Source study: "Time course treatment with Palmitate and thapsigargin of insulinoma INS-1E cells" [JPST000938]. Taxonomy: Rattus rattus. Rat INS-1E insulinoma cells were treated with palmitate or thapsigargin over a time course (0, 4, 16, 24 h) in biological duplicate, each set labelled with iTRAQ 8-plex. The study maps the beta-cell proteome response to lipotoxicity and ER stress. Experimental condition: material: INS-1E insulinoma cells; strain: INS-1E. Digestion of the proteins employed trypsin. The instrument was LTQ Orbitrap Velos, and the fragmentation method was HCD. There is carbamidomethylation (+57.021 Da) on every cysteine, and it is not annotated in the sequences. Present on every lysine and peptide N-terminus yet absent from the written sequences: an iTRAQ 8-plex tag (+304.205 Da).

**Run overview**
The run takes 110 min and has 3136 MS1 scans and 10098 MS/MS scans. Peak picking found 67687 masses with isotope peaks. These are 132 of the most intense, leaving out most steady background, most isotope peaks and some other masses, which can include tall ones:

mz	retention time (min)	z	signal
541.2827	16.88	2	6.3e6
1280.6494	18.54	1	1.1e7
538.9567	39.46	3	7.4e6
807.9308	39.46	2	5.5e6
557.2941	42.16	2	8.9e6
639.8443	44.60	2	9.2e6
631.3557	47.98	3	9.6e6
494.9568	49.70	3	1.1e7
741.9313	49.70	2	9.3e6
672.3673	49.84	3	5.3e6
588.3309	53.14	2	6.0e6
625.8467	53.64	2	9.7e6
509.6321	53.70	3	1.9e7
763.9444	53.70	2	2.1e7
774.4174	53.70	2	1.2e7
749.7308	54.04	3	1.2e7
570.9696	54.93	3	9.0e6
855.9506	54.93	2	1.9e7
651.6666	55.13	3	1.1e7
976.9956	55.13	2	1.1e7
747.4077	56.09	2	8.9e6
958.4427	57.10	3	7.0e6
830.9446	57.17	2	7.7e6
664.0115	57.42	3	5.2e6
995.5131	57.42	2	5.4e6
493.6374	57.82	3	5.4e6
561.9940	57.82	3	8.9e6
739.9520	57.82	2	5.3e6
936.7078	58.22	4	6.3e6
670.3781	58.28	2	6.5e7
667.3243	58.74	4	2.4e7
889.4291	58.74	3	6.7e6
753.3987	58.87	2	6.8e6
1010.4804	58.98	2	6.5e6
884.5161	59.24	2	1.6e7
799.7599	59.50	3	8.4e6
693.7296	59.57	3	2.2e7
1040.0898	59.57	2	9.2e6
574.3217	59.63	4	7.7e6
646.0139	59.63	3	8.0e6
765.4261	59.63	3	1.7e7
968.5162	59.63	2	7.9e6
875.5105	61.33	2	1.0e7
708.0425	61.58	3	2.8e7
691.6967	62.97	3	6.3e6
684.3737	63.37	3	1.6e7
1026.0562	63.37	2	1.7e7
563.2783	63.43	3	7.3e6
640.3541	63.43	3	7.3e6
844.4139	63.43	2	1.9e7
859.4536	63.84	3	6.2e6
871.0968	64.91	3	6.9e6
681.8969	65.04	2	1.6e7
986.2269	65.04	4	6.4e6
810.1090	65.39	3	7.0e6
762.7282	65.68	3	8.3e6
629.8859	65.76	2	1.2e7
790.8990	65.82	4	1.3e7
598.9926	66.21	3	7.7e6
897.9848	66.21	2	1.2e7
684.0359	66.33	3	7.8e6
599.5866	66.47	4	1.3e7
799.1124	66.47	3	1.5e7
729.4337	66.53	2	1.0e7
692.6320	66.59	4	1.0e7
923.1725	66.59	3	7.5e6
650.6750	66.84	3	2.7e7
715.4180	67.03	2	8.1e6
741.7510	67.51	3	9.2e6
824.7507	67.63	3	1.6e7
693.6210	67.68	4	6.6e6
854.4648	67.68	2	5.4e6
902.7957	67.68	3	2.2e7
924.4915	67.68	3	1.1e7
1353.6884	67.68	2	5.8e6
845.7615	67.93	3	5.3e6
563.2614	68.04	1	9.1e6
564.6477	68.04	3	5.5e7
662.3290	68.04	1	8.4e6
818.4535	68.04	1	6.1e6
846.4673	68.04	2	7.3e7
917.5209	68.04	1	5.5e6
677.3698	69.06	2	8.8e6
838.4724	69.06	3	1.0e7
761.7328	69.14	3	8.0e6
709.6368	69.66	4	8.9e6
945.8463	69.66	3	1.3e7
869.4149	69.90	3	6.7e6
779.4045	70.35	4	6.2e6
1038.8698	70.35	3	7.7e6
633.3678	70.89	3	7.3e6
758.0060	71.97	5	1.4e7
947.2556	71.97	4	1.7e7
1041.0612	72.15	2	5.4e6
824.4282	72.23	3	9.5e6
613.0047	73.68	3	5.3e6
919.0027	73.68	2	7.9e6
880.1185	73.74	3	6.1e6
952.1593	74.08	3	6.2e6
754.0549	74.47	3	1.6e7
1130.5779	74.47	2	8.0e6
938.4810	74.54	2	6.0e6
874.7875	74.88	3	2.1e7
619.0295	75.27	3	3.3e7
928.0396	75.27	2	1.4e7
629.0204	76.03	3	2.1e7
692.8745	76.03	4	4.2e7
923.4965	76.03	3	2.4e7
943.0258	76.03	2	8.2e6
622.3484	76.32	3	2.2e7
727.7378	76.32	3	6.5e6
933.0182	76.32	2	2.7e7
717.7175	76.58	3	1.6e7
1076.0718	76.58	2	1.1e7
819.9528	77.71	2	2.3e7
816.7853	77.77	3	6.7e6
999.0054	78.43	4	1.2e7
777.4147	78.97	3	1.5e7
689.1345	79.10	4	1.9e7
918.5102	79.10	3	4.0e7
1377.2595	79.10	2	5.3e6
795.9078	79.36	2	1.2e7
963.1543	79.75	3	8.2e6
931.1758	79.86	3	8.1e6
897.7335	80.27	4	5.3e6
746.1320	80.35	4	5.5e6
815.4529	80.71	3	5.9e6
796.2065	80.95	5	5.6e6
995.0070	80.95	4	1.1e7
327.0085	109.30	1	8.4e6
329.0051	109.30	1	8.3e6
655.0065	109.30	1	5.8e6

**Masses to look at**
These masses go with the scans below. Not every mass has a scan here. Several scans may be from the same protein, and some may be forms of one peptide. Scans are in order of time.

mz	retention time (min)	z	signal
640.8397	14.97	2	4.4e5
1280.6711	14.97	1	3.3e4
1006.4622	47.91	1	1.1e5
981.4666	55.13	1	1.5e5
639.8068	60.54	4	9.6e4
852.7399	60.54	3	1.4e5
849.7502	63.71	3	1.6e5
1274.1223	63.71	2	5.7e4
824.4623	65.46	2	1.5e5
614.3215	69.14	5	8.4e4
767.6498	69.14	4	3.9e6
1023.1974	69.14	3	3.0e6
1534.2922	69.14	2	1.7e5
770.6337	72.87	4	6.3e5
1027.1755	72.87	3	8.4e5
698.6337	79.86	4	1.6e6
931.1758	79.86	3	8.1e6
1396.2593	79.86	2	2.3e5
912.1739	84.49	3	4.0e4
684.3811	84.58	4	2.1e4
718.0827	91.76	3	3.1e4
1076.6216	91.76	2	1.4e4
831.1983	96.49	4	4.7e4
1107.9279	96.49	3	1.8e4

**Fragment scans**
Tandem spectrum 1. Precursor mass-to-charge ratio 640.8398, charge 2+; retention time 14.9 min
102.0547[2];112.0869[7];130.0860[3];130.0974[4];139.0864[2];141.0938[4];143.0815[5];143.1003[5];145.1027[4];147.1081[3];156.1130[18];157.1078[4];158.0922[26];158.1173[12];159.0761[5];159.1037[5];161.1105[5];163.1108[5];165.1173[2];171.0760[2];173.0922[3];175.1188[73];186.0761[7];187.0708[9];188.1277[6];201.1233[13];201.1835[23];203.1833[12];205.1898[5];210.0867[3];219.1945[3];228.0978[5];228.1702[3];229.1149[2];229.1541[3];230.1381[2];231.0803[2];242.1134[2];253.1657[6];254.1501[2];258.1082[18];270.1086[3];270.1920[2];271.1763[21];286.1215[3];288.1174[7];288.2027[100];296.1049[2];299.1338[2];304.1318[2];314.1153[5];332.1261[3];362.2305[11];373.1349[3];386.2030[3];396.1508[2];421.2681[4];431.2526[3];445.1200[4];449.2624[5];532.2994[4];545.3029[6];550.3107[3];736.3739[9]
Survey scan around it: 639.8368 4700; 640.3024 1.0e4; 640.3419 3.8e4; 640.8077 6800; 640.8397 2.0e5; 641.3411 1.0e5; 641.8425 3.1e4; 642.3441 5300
Top hit: GSTADAADLR, probability 0.99
Source protein: Ankyrin repeat domain 52 (Ankrd52, D4ACT4, Rattus norvegicus)
Interpreted peaks: imm. R-NH3 (112.0869); internal-AA (143.0815); y1-H2O (157.1078); y1-NH3 (158.0922); internal-AD-CO (159.0761); internal-TA (173.0922); y1 (175.1188); internal-AD (187.0708); internal-DL-CO (201.1233); internal-DL (229.1149); internal-ADA (258.1082); internal-TAD-H2O (270.1086); y2-H2O (270.1920); y2-NH3 (271.1763); internal-TAD (288.1174); y2 (288.2027); b1 (362.2305); internal-DAAD (373.1349); y3-NH3 (386.2030); a2 (421.2681); b2-H2O (431.2526); b2 (449.2624); b3-H2O (532.2994); y5 (545.3029); b3 (550.3107); b5 (736.3739)

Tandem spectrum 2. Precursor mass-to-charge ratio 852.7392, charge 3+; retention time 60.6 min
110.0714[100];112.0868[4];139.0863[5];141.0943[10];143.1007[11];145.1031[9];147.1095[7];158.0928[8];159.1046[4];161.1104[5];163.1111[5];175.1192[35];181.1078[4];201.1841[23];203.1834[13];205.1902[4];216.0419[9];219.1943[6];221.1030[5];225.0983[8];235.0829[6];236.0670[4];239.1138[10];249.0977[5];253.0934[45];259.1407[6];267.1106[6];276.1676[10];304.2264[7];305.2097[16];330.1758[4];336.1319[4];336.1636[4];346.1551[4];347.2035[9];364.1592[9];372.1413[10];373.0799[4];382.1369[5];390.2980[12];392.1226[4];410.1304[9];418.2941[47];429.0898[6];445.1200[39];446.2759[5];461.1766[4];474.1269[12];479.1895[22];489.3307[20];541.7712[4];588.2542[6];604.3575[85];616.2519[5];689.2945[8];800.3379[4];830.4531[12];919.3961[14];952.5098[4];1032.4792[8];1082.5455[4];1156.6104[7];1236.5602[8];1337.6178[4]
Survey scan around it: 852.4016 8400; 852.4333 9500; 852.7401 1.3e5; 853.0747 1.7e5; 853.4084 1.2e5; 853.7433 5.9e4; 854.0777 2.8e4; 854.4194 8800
Top hit: IADPEHDHTGFLTEY(ph)VATR, probability 0.99
Source protein: Mitogen-activated protein kinase 3 (Mapk3, P21708, Rattus norvegicus)
Interpreted peaks: imm. H (110.0714); imm. R-NH3 (112.0868); y1-NH3 (158.0928); y1 (175.1192); imm. Y(ph) (216.0419); internal-HT-H2O (221.1030); internal-HD-CO (225.0983); internal-HT (239.1138); internal-EH-H2O (249.0977); internal-HD (253.0934); y2-NH3 (259.1407); internal-EH (267.1106); y2 (276.1676); intact tag (305.2097); y3-NH3 (330.1758); internal-PEH-H2O (346.1551); y3 (347.2035); internal-PEH (364.1592); internal-EY(ph) (373.0799); internal-EHD (382.1369); a1 (390.2980); b1 (418.2941); y4 (446.2759); internal-TEY(ph) (474.1269); internal-DPEH (479.1895); b2 (489.3307); b7 2+ (541.7712); b3 (604.3575); internal-PEHDH (616.2519); y5 (689.2945); y6-H2O (800.3379); b5 (830.4531); y7 (919.3961); y8 (1032.4792); b7 (1082.5455); y10 (1236.5602); y11 (1337.6178)

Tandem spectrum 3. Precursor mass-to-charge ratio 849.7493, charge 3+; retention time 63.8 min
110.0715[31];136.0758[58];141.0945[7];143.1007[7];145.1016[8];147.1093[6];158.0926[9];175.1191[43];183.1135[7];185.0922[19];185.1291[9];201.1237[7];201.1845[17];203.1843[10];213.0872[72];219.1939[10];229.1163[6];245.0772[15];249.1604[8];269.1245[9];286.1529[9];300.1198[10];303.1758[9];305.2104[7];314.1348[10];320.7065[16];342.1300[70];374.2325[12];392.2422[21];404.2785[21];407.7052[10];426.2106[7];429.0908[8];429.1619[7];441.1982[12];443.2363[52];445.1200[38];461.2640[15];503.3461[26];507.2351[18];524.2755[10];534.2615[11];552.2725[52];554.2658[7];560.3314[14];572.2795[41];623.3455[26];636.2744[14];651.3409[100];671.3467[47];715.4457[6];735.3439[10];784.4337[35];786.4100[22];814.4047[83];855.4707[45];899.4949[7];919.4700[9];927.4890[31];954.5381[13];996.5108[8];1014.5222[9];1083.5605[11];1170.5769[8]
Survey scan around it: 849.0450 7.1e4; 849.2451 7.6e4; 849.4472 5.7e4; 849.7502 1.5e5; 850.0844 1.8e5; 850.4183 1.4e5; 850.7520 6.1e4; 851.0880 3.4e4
Top hit: SCVYISSSPDEVALVEGM(ox)QR, probability 0.99
Source protein: Phospholipid-transporting ATPase (Atp11a, D4A7K5, Rattus norvegicus)
Interpreted peaks: imm. Y (136.0758); y1-NH3 (158.0926); y1 (175.1191); internal-IS-H2O (183.1135); internal-SP (185.0922); internal-AL (185.1291); internal-IS (201.1237); internal-PD (213.0872); internal-EV (229.1163); internal-DE (245.0772); y2-NH3 (286.1529); internal-SPD (300.1198); y2 (303.1758); intact tag (305.2104); internal-PDE (342.1300); b1 (392.2422); internal-SPDE (429.1619); internal-PDEV (441.1982); y4-CH4SO (443.2363); y4 (507.2351); a2 (524.2755); b2-H2O (534.2615); b2 (552.2725); y5-CH4SO (572.2795); a3 (623.3455); y5 (636.2744); b3 (651.3409); y6-CH4SO (671.3467); y6 (735.3439); y7-CH4SO (784.4337); a4 (786.4100); b4 (814.4047); y8-CH4SO (855.4707); a5 (899.4949); y8 (919.4700); b5 (927.4890); y9-CH4SO (954.5381); b6-H2O (996.5108); b6 (1014.5222); b8-H2O (1170.5769)

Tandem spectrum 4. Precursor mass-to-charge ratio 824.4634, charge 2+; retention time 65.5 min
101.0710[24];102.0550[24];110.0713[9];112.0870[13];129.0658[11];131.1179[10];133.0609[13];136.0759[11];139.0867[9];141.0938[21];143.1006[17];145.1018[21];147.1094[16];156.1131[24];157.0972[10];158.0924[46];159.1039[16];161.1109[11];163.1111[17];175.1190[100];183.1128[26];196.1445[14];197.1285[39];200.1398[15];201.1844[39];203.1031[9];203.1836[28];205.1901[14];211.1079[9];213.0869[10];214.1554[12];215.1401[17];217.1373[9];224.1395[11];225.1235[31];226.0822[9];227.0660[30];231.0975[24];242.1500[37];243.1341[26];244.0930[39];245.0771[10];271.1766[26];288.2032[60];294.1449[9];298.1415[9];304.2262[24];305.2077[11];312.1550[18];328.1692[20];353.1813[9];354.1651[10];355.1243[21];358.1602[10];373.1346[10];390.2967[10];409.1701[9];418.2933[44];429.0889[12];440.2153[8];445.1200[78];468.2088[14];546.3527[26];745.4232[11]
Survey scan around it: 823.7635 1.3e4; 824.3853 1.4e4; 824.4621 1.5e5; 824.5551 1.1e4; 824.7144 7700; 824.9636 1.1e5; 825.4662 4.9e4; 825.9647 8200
Top hit: LQLEDQVTELR, probability 0.99
Source protein: Calcium-binding and coiled-coil domain-containing protein 1 (Calcoco1, Q66HR5, Rattus norvegicus)
Interpreted peaks: imm. Q (101.0710); imm. E (102.0550); imm. R-NH3 (112.0870); y1-NH3 (158.0924); y1 (175.1190); y2-NH3 (271.1766); y2 (288.2032); intact tag (305.2077); internal-EDQ-H2O (355.1243); internal-LED (358.1602); internal-EDQ (373.1346); a1 (390.2967); b1 (418.2933); b2 (546.3527); y6 (745.4232)

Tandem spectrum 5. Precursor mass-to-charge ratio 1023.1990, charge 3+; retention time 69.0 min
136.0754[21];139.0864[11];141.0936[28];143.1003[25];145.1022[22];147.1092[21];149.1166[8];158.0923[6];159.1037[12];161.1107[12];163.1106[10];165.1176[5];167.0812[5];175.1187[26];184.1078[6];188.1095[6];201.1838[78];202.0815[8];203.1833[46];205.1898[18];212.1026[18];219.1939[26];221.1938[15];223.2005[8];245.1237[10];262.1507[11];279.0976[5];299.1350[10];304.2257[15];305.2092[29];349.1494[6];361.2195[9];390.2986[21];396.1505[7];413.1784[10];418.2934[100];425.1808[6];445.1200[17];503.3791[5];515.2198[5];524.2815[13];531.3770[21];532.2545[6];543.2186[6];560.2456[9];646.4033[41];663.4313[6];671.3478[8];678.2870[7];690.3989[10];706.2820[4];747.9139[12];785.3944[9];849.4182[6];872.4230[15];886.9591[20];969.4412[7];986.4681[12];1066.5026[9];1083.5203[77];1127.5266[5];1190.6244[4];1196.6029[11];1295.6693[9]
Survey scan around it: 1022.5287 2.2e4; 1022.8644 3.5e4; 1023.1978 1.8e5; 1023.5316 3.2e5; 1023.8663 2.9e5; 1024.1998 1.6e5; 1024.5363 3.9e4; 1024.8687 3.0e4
Top hit: IIDKEGDDYDVLPNSNFYVSR, probability 0.99
Source protein: Structural maintenance of chromosomes protein (Smc4, A0A8I5ZMN6, Rattus norvegicus)
Interpreted peaks: imm. Y (136.0754); y1-NH3 (158.0923); y1 (175.1187); internal-PN-CO (184.1078); internal-NS (202.0815); internal-PN (212.1026); y2-NH3 (245.1237); y2 (262.1507); internal-DY (279.0976); internal-PNS (299.1350); intact tag (305.2092); internal-SNF (349.1494); y3 (361.2195); a1 (390.2986); internal-PNSN (413.1784); b1 (418.2934); internal-NFY (425.1808); a2 (503.3791); y4 (524.2815); b2 (531.3770); internal-PNSNF (560.2456); b3 (646.4033); y5 (671.3478); b7 2+ (690.3989); b8 2+ (747.9139); y6 (785.3944); y7 (872.4230); b10 2+ (886.9591); y8-NH3 (969.4412); y8 (986.4681); y9-NH3 (1066.5026); y9 (1083.5203); y10 (1196.6029); y11 (1295.6693)

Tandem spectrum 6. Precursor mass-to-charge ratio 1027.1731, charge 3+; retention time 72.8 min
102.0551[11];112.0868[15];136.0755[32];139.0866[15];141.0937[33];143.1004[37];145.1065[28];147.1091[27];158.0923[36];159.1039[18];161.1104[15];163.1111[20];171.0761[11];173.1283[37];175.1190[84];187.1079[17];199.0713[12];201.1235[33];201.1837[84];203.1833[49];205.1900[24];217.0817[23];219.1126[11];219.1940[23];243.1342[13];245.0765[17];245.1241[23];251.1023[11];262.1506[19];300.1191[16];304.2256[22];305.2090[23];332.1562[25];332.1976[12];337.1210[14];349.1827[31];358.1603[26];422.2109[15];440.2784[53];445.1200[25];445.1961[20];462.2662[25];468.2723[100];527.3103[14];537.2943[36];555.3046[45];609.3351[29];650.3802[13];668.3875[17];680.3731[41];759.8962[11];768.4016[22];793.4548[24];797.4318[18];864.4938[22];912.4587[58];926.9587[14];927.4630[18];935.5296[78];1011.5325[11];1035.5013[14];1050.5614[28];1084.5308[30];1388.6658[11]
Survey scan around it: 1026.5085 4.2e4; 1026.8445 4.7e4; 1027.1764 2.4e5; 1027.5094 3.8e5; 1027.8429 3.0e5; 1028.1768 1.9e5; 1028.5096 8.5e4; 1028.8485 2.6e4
Top hit: YSLEDVSETSEQSNRDAALAFLSSR, probability 0.99
Source protein: U5 small nuclear ribonucleoprotein TSSC4 (Tssc4, Q5XIB1, Rattus norvegicus)
Interpreted peaks: imm. E (102.0551); imm. R-NH3 (112.0868); imm. Y (136.0755); y1-NH3 (158.0923); internal-SL-CO (173.1283); y1 (175.1190); internal-VS (187.1079); internal-SE-H2O (199.0713); internal-SL (201.1235); internal-SE (217.0817); internal-AF (219.1126); internal-LE (243.1342); internal-ED (245.0765); y2-NH3 (245.1241); y2 (262.1506); intact tag (305.2090); y3-NH3 (332.1562); internal-LAF (332.1976); y3 (349.1827); internal-LED (358.1603); a1 (440.2784); internal-SLED (445.1961); y4 (462.2662); b1 (468.2723); a2 (527.3103); b2-H2O (537.2943); b2 (555.3046); y5 (609.3351); b3-H2O (650.3802); b3 (668.3875); y6 (680.3731); y14 2+ (768.4016); y7 (793.4548); b4 (797.4318); y8 (864.4938); b5 (912.4587); y17 2+ (926.9587); y17 2+ isotope (927.4630); y9 (935.5296); b6 (1011.5325); y10 (1050.5614); y20 2+ (1084.5308)

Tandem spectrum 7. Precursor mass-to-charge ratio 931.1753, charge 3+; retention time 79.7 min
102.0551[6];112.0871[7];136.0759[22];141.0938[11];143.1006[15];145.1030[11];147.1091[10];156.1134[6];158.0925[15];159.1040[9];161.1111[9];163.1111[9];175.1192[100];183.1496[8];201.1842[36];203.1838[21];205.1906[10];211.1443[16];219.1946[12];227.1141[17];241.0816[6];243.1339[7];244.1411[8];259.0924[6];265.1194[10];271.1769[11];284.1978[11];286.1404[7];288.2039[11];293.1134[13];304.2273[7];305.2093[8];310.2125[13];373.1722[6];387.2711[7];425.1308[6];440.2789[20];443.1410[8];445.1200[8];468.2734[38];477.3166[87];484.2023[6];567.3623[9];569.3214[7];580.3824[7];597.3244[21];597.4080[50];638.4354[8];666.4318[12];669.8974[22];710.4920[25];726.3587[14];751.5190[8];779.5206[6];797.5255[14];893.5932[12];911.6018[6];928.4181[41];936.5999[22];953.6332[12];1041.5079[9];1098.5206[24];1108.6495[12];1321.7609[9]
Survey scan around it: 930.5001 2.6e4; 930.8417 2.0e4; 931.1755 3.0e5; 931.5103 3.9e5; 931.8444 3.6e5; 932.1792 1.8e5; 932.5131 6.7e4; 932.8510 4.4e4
Top hit: YEESDLGLLEGGVGDSRLPLVLR, probability 0.99
Source protein: Actin-histidine N-methyltransferase (Setd3, G3V6U9, Rattus norvegicus)
Interpreted peaks: imm. E (102.0551); imm. R-NH3 (112.0871); imm. Y (136.0759); y1-NH3 (158.0925); y1 (175.1192); internal-LP-CO (183.1496); internal-LP (211.1443); internal-EE-H2O (241.0816); internal-LE (243.1339); internal-SR (244.1411); internal-EE (259.0924); y2-NH3 (271.1769); internal-LGL (284.1978); internal-DLG (286.1404); y2 (288.2039); intact tag (305.2093); internal-PLV (310.2125); internal-SDLG (373.1722); y3 (387.2711); a1 (440.2789); b1 (468.2734); y8 2+ (477.3166); a2 (569.3214); y5-NH3 (580.3824); b2 (597.3244); y5 (597.4080); y13 2+ (669.8974); y6 (710.4920); b3 (726.3587); b5 (928.4181); y8-NH3 (936.5999); y8 (953.6332); b6 (1041.5079); b7 (1098.5206); y10-NH3 (1108.6495); y13-NH3 (1321.7609)

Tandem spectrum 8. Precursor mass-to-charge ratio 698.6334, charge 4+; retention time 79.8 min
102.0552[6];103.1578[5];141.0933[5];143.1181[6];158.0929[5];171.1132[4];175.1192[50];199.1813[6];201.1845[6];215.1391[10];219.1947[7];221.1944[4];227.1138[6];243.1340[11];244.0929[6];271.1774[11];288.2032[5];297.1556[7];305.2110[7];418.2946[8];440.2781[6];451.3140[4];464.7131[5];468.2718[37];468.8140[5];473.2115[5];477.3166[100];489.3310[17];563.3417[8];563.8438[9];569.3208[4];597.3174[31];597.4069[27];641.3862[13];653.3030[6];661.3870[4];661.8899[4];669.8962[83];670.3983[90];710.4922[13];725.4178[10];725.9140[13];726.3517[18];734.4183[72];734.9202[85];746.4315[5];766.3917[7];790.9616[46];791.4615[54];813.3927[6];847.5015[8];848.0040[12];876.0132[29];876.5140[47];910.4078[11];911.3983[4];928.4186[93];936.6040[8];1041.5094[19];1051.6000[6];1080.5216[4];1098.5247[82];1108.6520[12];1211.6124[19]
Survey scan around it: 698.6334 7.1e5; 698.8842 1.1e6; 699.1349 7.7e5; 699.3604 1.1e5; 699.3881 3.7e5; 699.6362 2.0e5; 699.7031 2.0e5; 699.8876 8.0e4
The same neutral mass as scan 7, at another charge and at about the same time. The peaks in common include that scan's b6, b7, y1, y2, y5, y6, y8 2+ and y13 2+.
Top hit: YEESDLGLLEGGVGDSRLPLVLR, probability 0.99
Source protein: Actin-histidine N-methyltransferase (Setd3, G3V6U9, Rattus norvegicus)
Interpreted peaks: imm. E (102.0552); internal-LG-CO (143.1181); y1-NH3 (158.0929); internal-LG (171.1132); y1 (175.1192); internal-LE-CO (215.1391); internal-LE (243.1340); internal-EGG (244.0929); y2-NH3 (271.1774); y2 (288.2032); intact tag (305.2110); a1 (440.2781); b1 (468.2718); y8 2+ (477.3166); y10 2+ (563.3417); y10 2+ isotope (563.8438); a2 (569.3208); b2 (597.3174); y5 (597.4069); y12 2+ (641.3862); y13-NH3 2+ (661.3870); y13-NH3 2+ isotope (661.8899); y13 2+ (669.8962); y13 2+ isotope (670.3983); y6 (710.4922); y14-H2O 2+ (725.4178); y14-H2O 2+ isotope (725.9140); y14 2+ (734.4183); y14 2+ isotope (734.9202); y15 2+ (790.9616); y15 2+ isotope (791.4615); b4 (813.3927); y16 2+ (847.5015); y16 2+ isotope (848.0040); y17 2+ (876.0132); y17 2+ isotope (876.5140); b5-H2O (910.4078); b5-H2O isotope (911.3983); b5 (928.4186); y8-NH3 (936.6040); b6 (1041.5094); b7-H2O (1080.5216); b7 (1098.5247); y10-NH3 (1108.6520); b8 (1211.6124)

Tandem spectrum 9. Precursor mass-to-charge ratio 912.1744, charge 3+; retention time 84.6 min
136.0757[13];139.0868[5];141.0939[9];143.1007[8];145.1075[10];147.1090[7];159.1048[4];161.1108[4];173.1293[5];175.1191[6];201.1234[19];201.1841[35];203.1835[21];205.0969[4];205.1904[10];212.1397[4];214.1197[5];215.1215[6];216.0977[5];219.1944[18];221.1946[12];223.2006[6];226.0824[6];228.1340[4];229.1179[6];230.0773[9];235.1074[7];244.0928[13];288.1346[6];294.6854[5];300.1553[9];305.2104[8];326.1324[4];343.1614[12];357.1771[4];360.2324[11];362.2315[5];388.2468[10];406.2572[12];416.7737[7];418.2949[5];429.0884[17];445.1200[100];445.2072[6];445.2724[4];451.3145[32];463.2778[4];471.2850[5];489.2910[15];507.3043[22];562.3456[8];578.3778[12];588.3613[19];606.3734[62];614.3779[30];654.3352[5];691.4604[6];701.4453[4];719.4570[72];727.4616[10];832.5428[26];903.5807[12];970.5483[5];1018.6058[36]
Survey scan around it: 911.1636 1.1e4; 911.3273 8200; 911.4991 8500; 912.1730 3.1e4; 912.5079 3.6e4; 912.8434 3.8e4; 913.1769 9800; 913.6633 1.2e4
Top hit: TTVLLADINDFGTVNEIYK, probability 0.99
Source protein: 2-iminobutanoate/2-iminopropanoate deaminase (Rida, P52759, Rattus norvegicus)
Interpreted peaks: imm. Y (136.0757); internal-TV-CO (173.1293); internal-TV (201.1234); internal-FG (205.0969); internal-VN (214.1197); internal-NE-CO (216.0977); internal-NE-H2O (226.0824); internal-IN (228.1340); internal-DI (229.1179); internal-ND (230.0773); internal-NE (244.0928); internal-LAD (300.1553); intact tag (305.2104); internal-DIN (343.1614); internal-NEI (357.1771); b1 (406.2572); y1 (451.3145); b2-H2O (489.2910); b2 (507.3043); a3 (578.3778); b3-H2O (588.3613); b3 (606.3734); y2 (614.3779); a4 (691.4604); b4-H2O (701.4453); b4 (719.4570); y3 (727.4616); b5 (832.5428); b6 (903.5807); y5 (970.5483); b7 (1018.6058)

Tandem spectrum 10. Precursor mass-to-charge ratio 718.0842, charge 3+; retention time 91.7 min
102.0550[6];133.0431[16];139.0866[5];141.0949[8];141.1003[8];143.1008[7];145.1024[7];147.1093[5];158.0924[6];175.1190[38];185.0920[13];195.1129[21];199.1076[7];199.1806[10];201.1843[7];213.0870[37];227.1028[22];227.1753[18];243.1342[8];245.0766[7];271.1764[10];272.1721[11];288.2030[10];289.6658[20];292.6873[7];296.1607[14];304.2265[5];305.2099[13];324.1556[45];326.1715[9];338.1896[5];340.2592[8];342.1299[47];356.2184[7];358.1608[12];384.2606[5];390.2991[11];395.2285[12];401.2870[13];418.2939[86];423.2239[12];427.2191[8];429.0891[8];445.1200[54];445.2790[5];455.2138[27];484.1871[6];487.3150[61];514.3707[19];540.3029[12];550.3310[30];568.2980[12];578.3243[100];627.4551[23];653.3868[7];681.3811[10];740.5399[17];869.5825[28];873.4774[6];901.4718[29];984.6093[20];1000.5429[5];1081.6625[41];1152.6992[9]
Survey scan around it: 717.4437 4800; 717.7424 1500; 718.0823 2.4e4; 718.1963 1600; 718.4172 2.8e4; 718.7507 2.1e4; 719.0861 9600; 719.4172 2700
Top hit: LCPPEVAPDELLLLLR, probability 0.99
Source protein: BLOC-2 complex member HPS6 (Hps6, Q7M733, Rattus norvegicus)
Interpreted peaks: imm. E (102.0550); imm. C(cam) (133.0431); y1-NH3 (158.0924); y1 (175.1190); internal-PD-CO (185.0920); internal-PP (195.1129); internal-PE-CO (199.1076); internal-LL-CO (199.1806); internal-PD (213.0870); internal-PE (227.1028); internal-LL (227.1753); internal-EL (243.1342); internal-DE (245.0766); y2-NH3 (271.1764); y2 (288.2030); intact tag (305.2099); internal-PPE (324.1556); internal-PEV (326.1715); internal-LLL (340.2592); internal-PDE (342.1299); internal-ELL (356.2184); internal-DEL (358.1608); y3-NH3 (384.2606); a1 (390.2991); y3 (401.2870); b1 (418.2939); internal-PPEV (423.2239); internal-PDEL (455.2138); internal-CPPE (484.1871); y4 (514.3707); a2 (550.3310); internal-PDELL (568.2980); b2 (578.3243); y5 (627.4551); internal-PDELLL (681.3811); y6 (740.5399); y7 (869.5825); a5 (873.4774); b5 (901.4718); y8 (984.6093); b6 (1000.5429); y9 (1081.6625); y10 (1152.6992)

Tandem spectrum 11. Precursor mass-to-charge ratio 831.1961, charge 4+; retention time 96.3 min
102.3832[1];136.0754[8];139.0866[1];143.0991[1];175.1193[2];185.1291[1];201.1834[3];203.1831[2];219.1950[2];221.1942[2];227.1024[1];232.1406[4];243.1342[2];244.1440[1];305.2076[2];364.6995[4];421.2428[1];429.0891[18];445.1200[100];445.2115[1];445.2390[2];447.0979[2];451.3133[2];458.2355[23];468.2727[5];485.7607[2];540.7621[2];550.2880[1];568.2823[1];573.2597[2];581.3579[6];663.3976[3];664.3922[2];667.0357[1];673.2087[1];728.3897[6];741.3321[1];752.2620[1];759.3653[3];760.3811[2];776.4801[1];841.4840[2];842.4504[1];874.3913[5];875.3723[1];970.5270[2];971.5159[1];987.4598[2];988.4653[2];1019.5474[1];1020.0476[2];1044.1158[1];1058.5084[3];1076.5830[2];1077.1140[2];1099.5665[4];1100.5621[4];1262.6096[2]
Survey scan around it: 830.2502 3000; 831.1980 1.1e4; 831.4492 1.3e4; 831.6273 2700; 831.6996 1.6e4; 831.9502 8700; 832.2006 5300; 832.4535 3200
Top hit: YLM(ox)IEEYLTKELLALDSVDPEGR, probability 0.99
Source protein: BAG family molecular chaperone regulator 3 (Bag3, A6IA08, Rattus norvegicus)
Interpreted peaks: imm. Y (136.0754); y1 (175.1193); y2 (232.1406); intact tag (305.2076); y4 (458.2355); b1 (468.2727); y5 (573.2597); b2 (581.3579); internal-TKE (663.3976); b3-CH4SO (664.3922); b3 (728.3897); y7-H2O (741.3321); y7 (759.3653); y7 isotope (760.3811); internal-LTKE (776.4801); b4 (841.4840); y8 (874.3913); b5 (970.5270); b5 isotope (971.5159); y9 (987.4598); y9 isotope (988.4653); b11 2+ (1019.5474); b11 2+ isotope (1020.0476); y10 (1058.5084); b6 (1099.5665); b6 isotope (1100.5621); b7 (1262.6096)

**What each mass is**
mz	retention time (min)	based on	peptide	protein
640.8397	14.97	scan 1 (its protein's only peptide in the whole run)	GSTADAADLR	Ankrd52 (rests on one peptide)
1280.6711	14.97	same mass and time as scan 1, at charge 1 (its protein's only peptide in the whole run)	GSTADAADLR	Ankrd52 (rests on one peptide)
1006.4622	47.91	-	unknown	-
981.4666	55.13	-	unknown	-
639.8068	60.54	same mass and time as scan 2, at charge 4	IADPEHDHTGFLTEY(ph)VATR	Mapk3
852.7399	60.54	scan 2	IADPEHDHTGFLTEY(ph)VATR	Mapk3
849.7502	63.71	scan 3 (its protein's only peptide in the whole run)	SCVYISSSPDEVALVEGM(ox)QR	Atp11a (rests on one peptide)
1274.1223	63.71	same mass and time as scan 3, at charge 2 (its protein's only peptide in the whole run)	SCVYISSSPDEVALVEGM(ox)QR	Atp11a (rests on one peptide)
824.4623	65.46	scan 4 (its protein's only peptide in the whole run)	LQLEDQVTELR	Calcoco1 (rests on one peptide)
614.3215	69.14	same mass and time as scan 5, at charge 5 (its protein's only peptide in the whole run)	IIDKEGDDYDVLPNSNFYVSR	Smc4 (rests on one peptide)
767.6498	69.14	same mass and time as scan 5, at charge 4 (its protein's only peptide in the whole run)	IIDKEGDDYDVLPNSNFYVSR	Smc4 (rests on one peptide)
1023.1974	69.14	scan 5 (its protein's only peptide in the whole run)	IIDKEGDDYDVLPNSNFYVSR	Smc4 (rests on one peptide)
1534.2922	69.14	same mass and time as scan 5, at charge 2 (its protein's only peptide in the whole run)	IIDKEGDDYDVLPNSNFYVSR	Smc4 (rests on one peptide)
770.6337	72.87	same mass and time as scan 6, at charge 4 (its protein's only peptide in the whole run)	YSLEDVSETSEQSNRDAALAFLSSR	Tssc4 (rests on one peptide)
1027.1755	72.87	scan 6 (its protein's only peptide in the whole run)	YSLEDVSETSEQSNRDAALAFLSSR	Tssc4 (rests on one peptide)
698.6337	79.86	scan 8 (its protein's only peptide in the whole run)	YEESDLGLLEGGVGDSRLPLVLR	Setd3 (rests on one peptide)
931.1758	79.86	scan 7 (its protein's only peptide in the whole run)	YEESDLGLLEGGVGDSRLPLVLR	Setd3 (rests on one peptide)
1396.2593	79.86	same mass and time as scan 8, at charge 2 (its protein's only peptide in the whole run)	YEESDLGLLEGGVGDSRLPLVLR	Setd3 (rests on one peptide)
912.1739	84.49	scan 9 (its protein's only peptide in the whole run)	TTVLLADINDFGTVNEIYK	Rida (rests on one peptide)
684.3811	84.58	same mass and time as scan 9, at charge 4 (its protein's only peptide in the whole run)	TTVLLADINDFGTVNEIYK	Rida (rests on one peptide)
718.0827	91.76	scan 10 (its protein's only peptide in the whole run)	LCPPEVAPDELLLLLR	Hps6 (rests on one peptide)
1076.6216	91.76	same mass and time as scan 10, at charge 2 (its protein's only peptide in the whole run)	LCPPEVAPDELLLLLR	Hps6 (rests on one peptide)
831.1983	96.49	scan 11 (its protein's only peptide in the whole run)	YLM(ox)IEEYLTKELLALDSVDPEGR	Bag3 (rests on one peptide)
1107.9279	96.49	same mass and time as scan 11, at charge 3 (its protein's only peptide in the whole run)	YLM(ox)IEEYLTKELLALDSVDPEGR	Bag3 (rests on one peptide)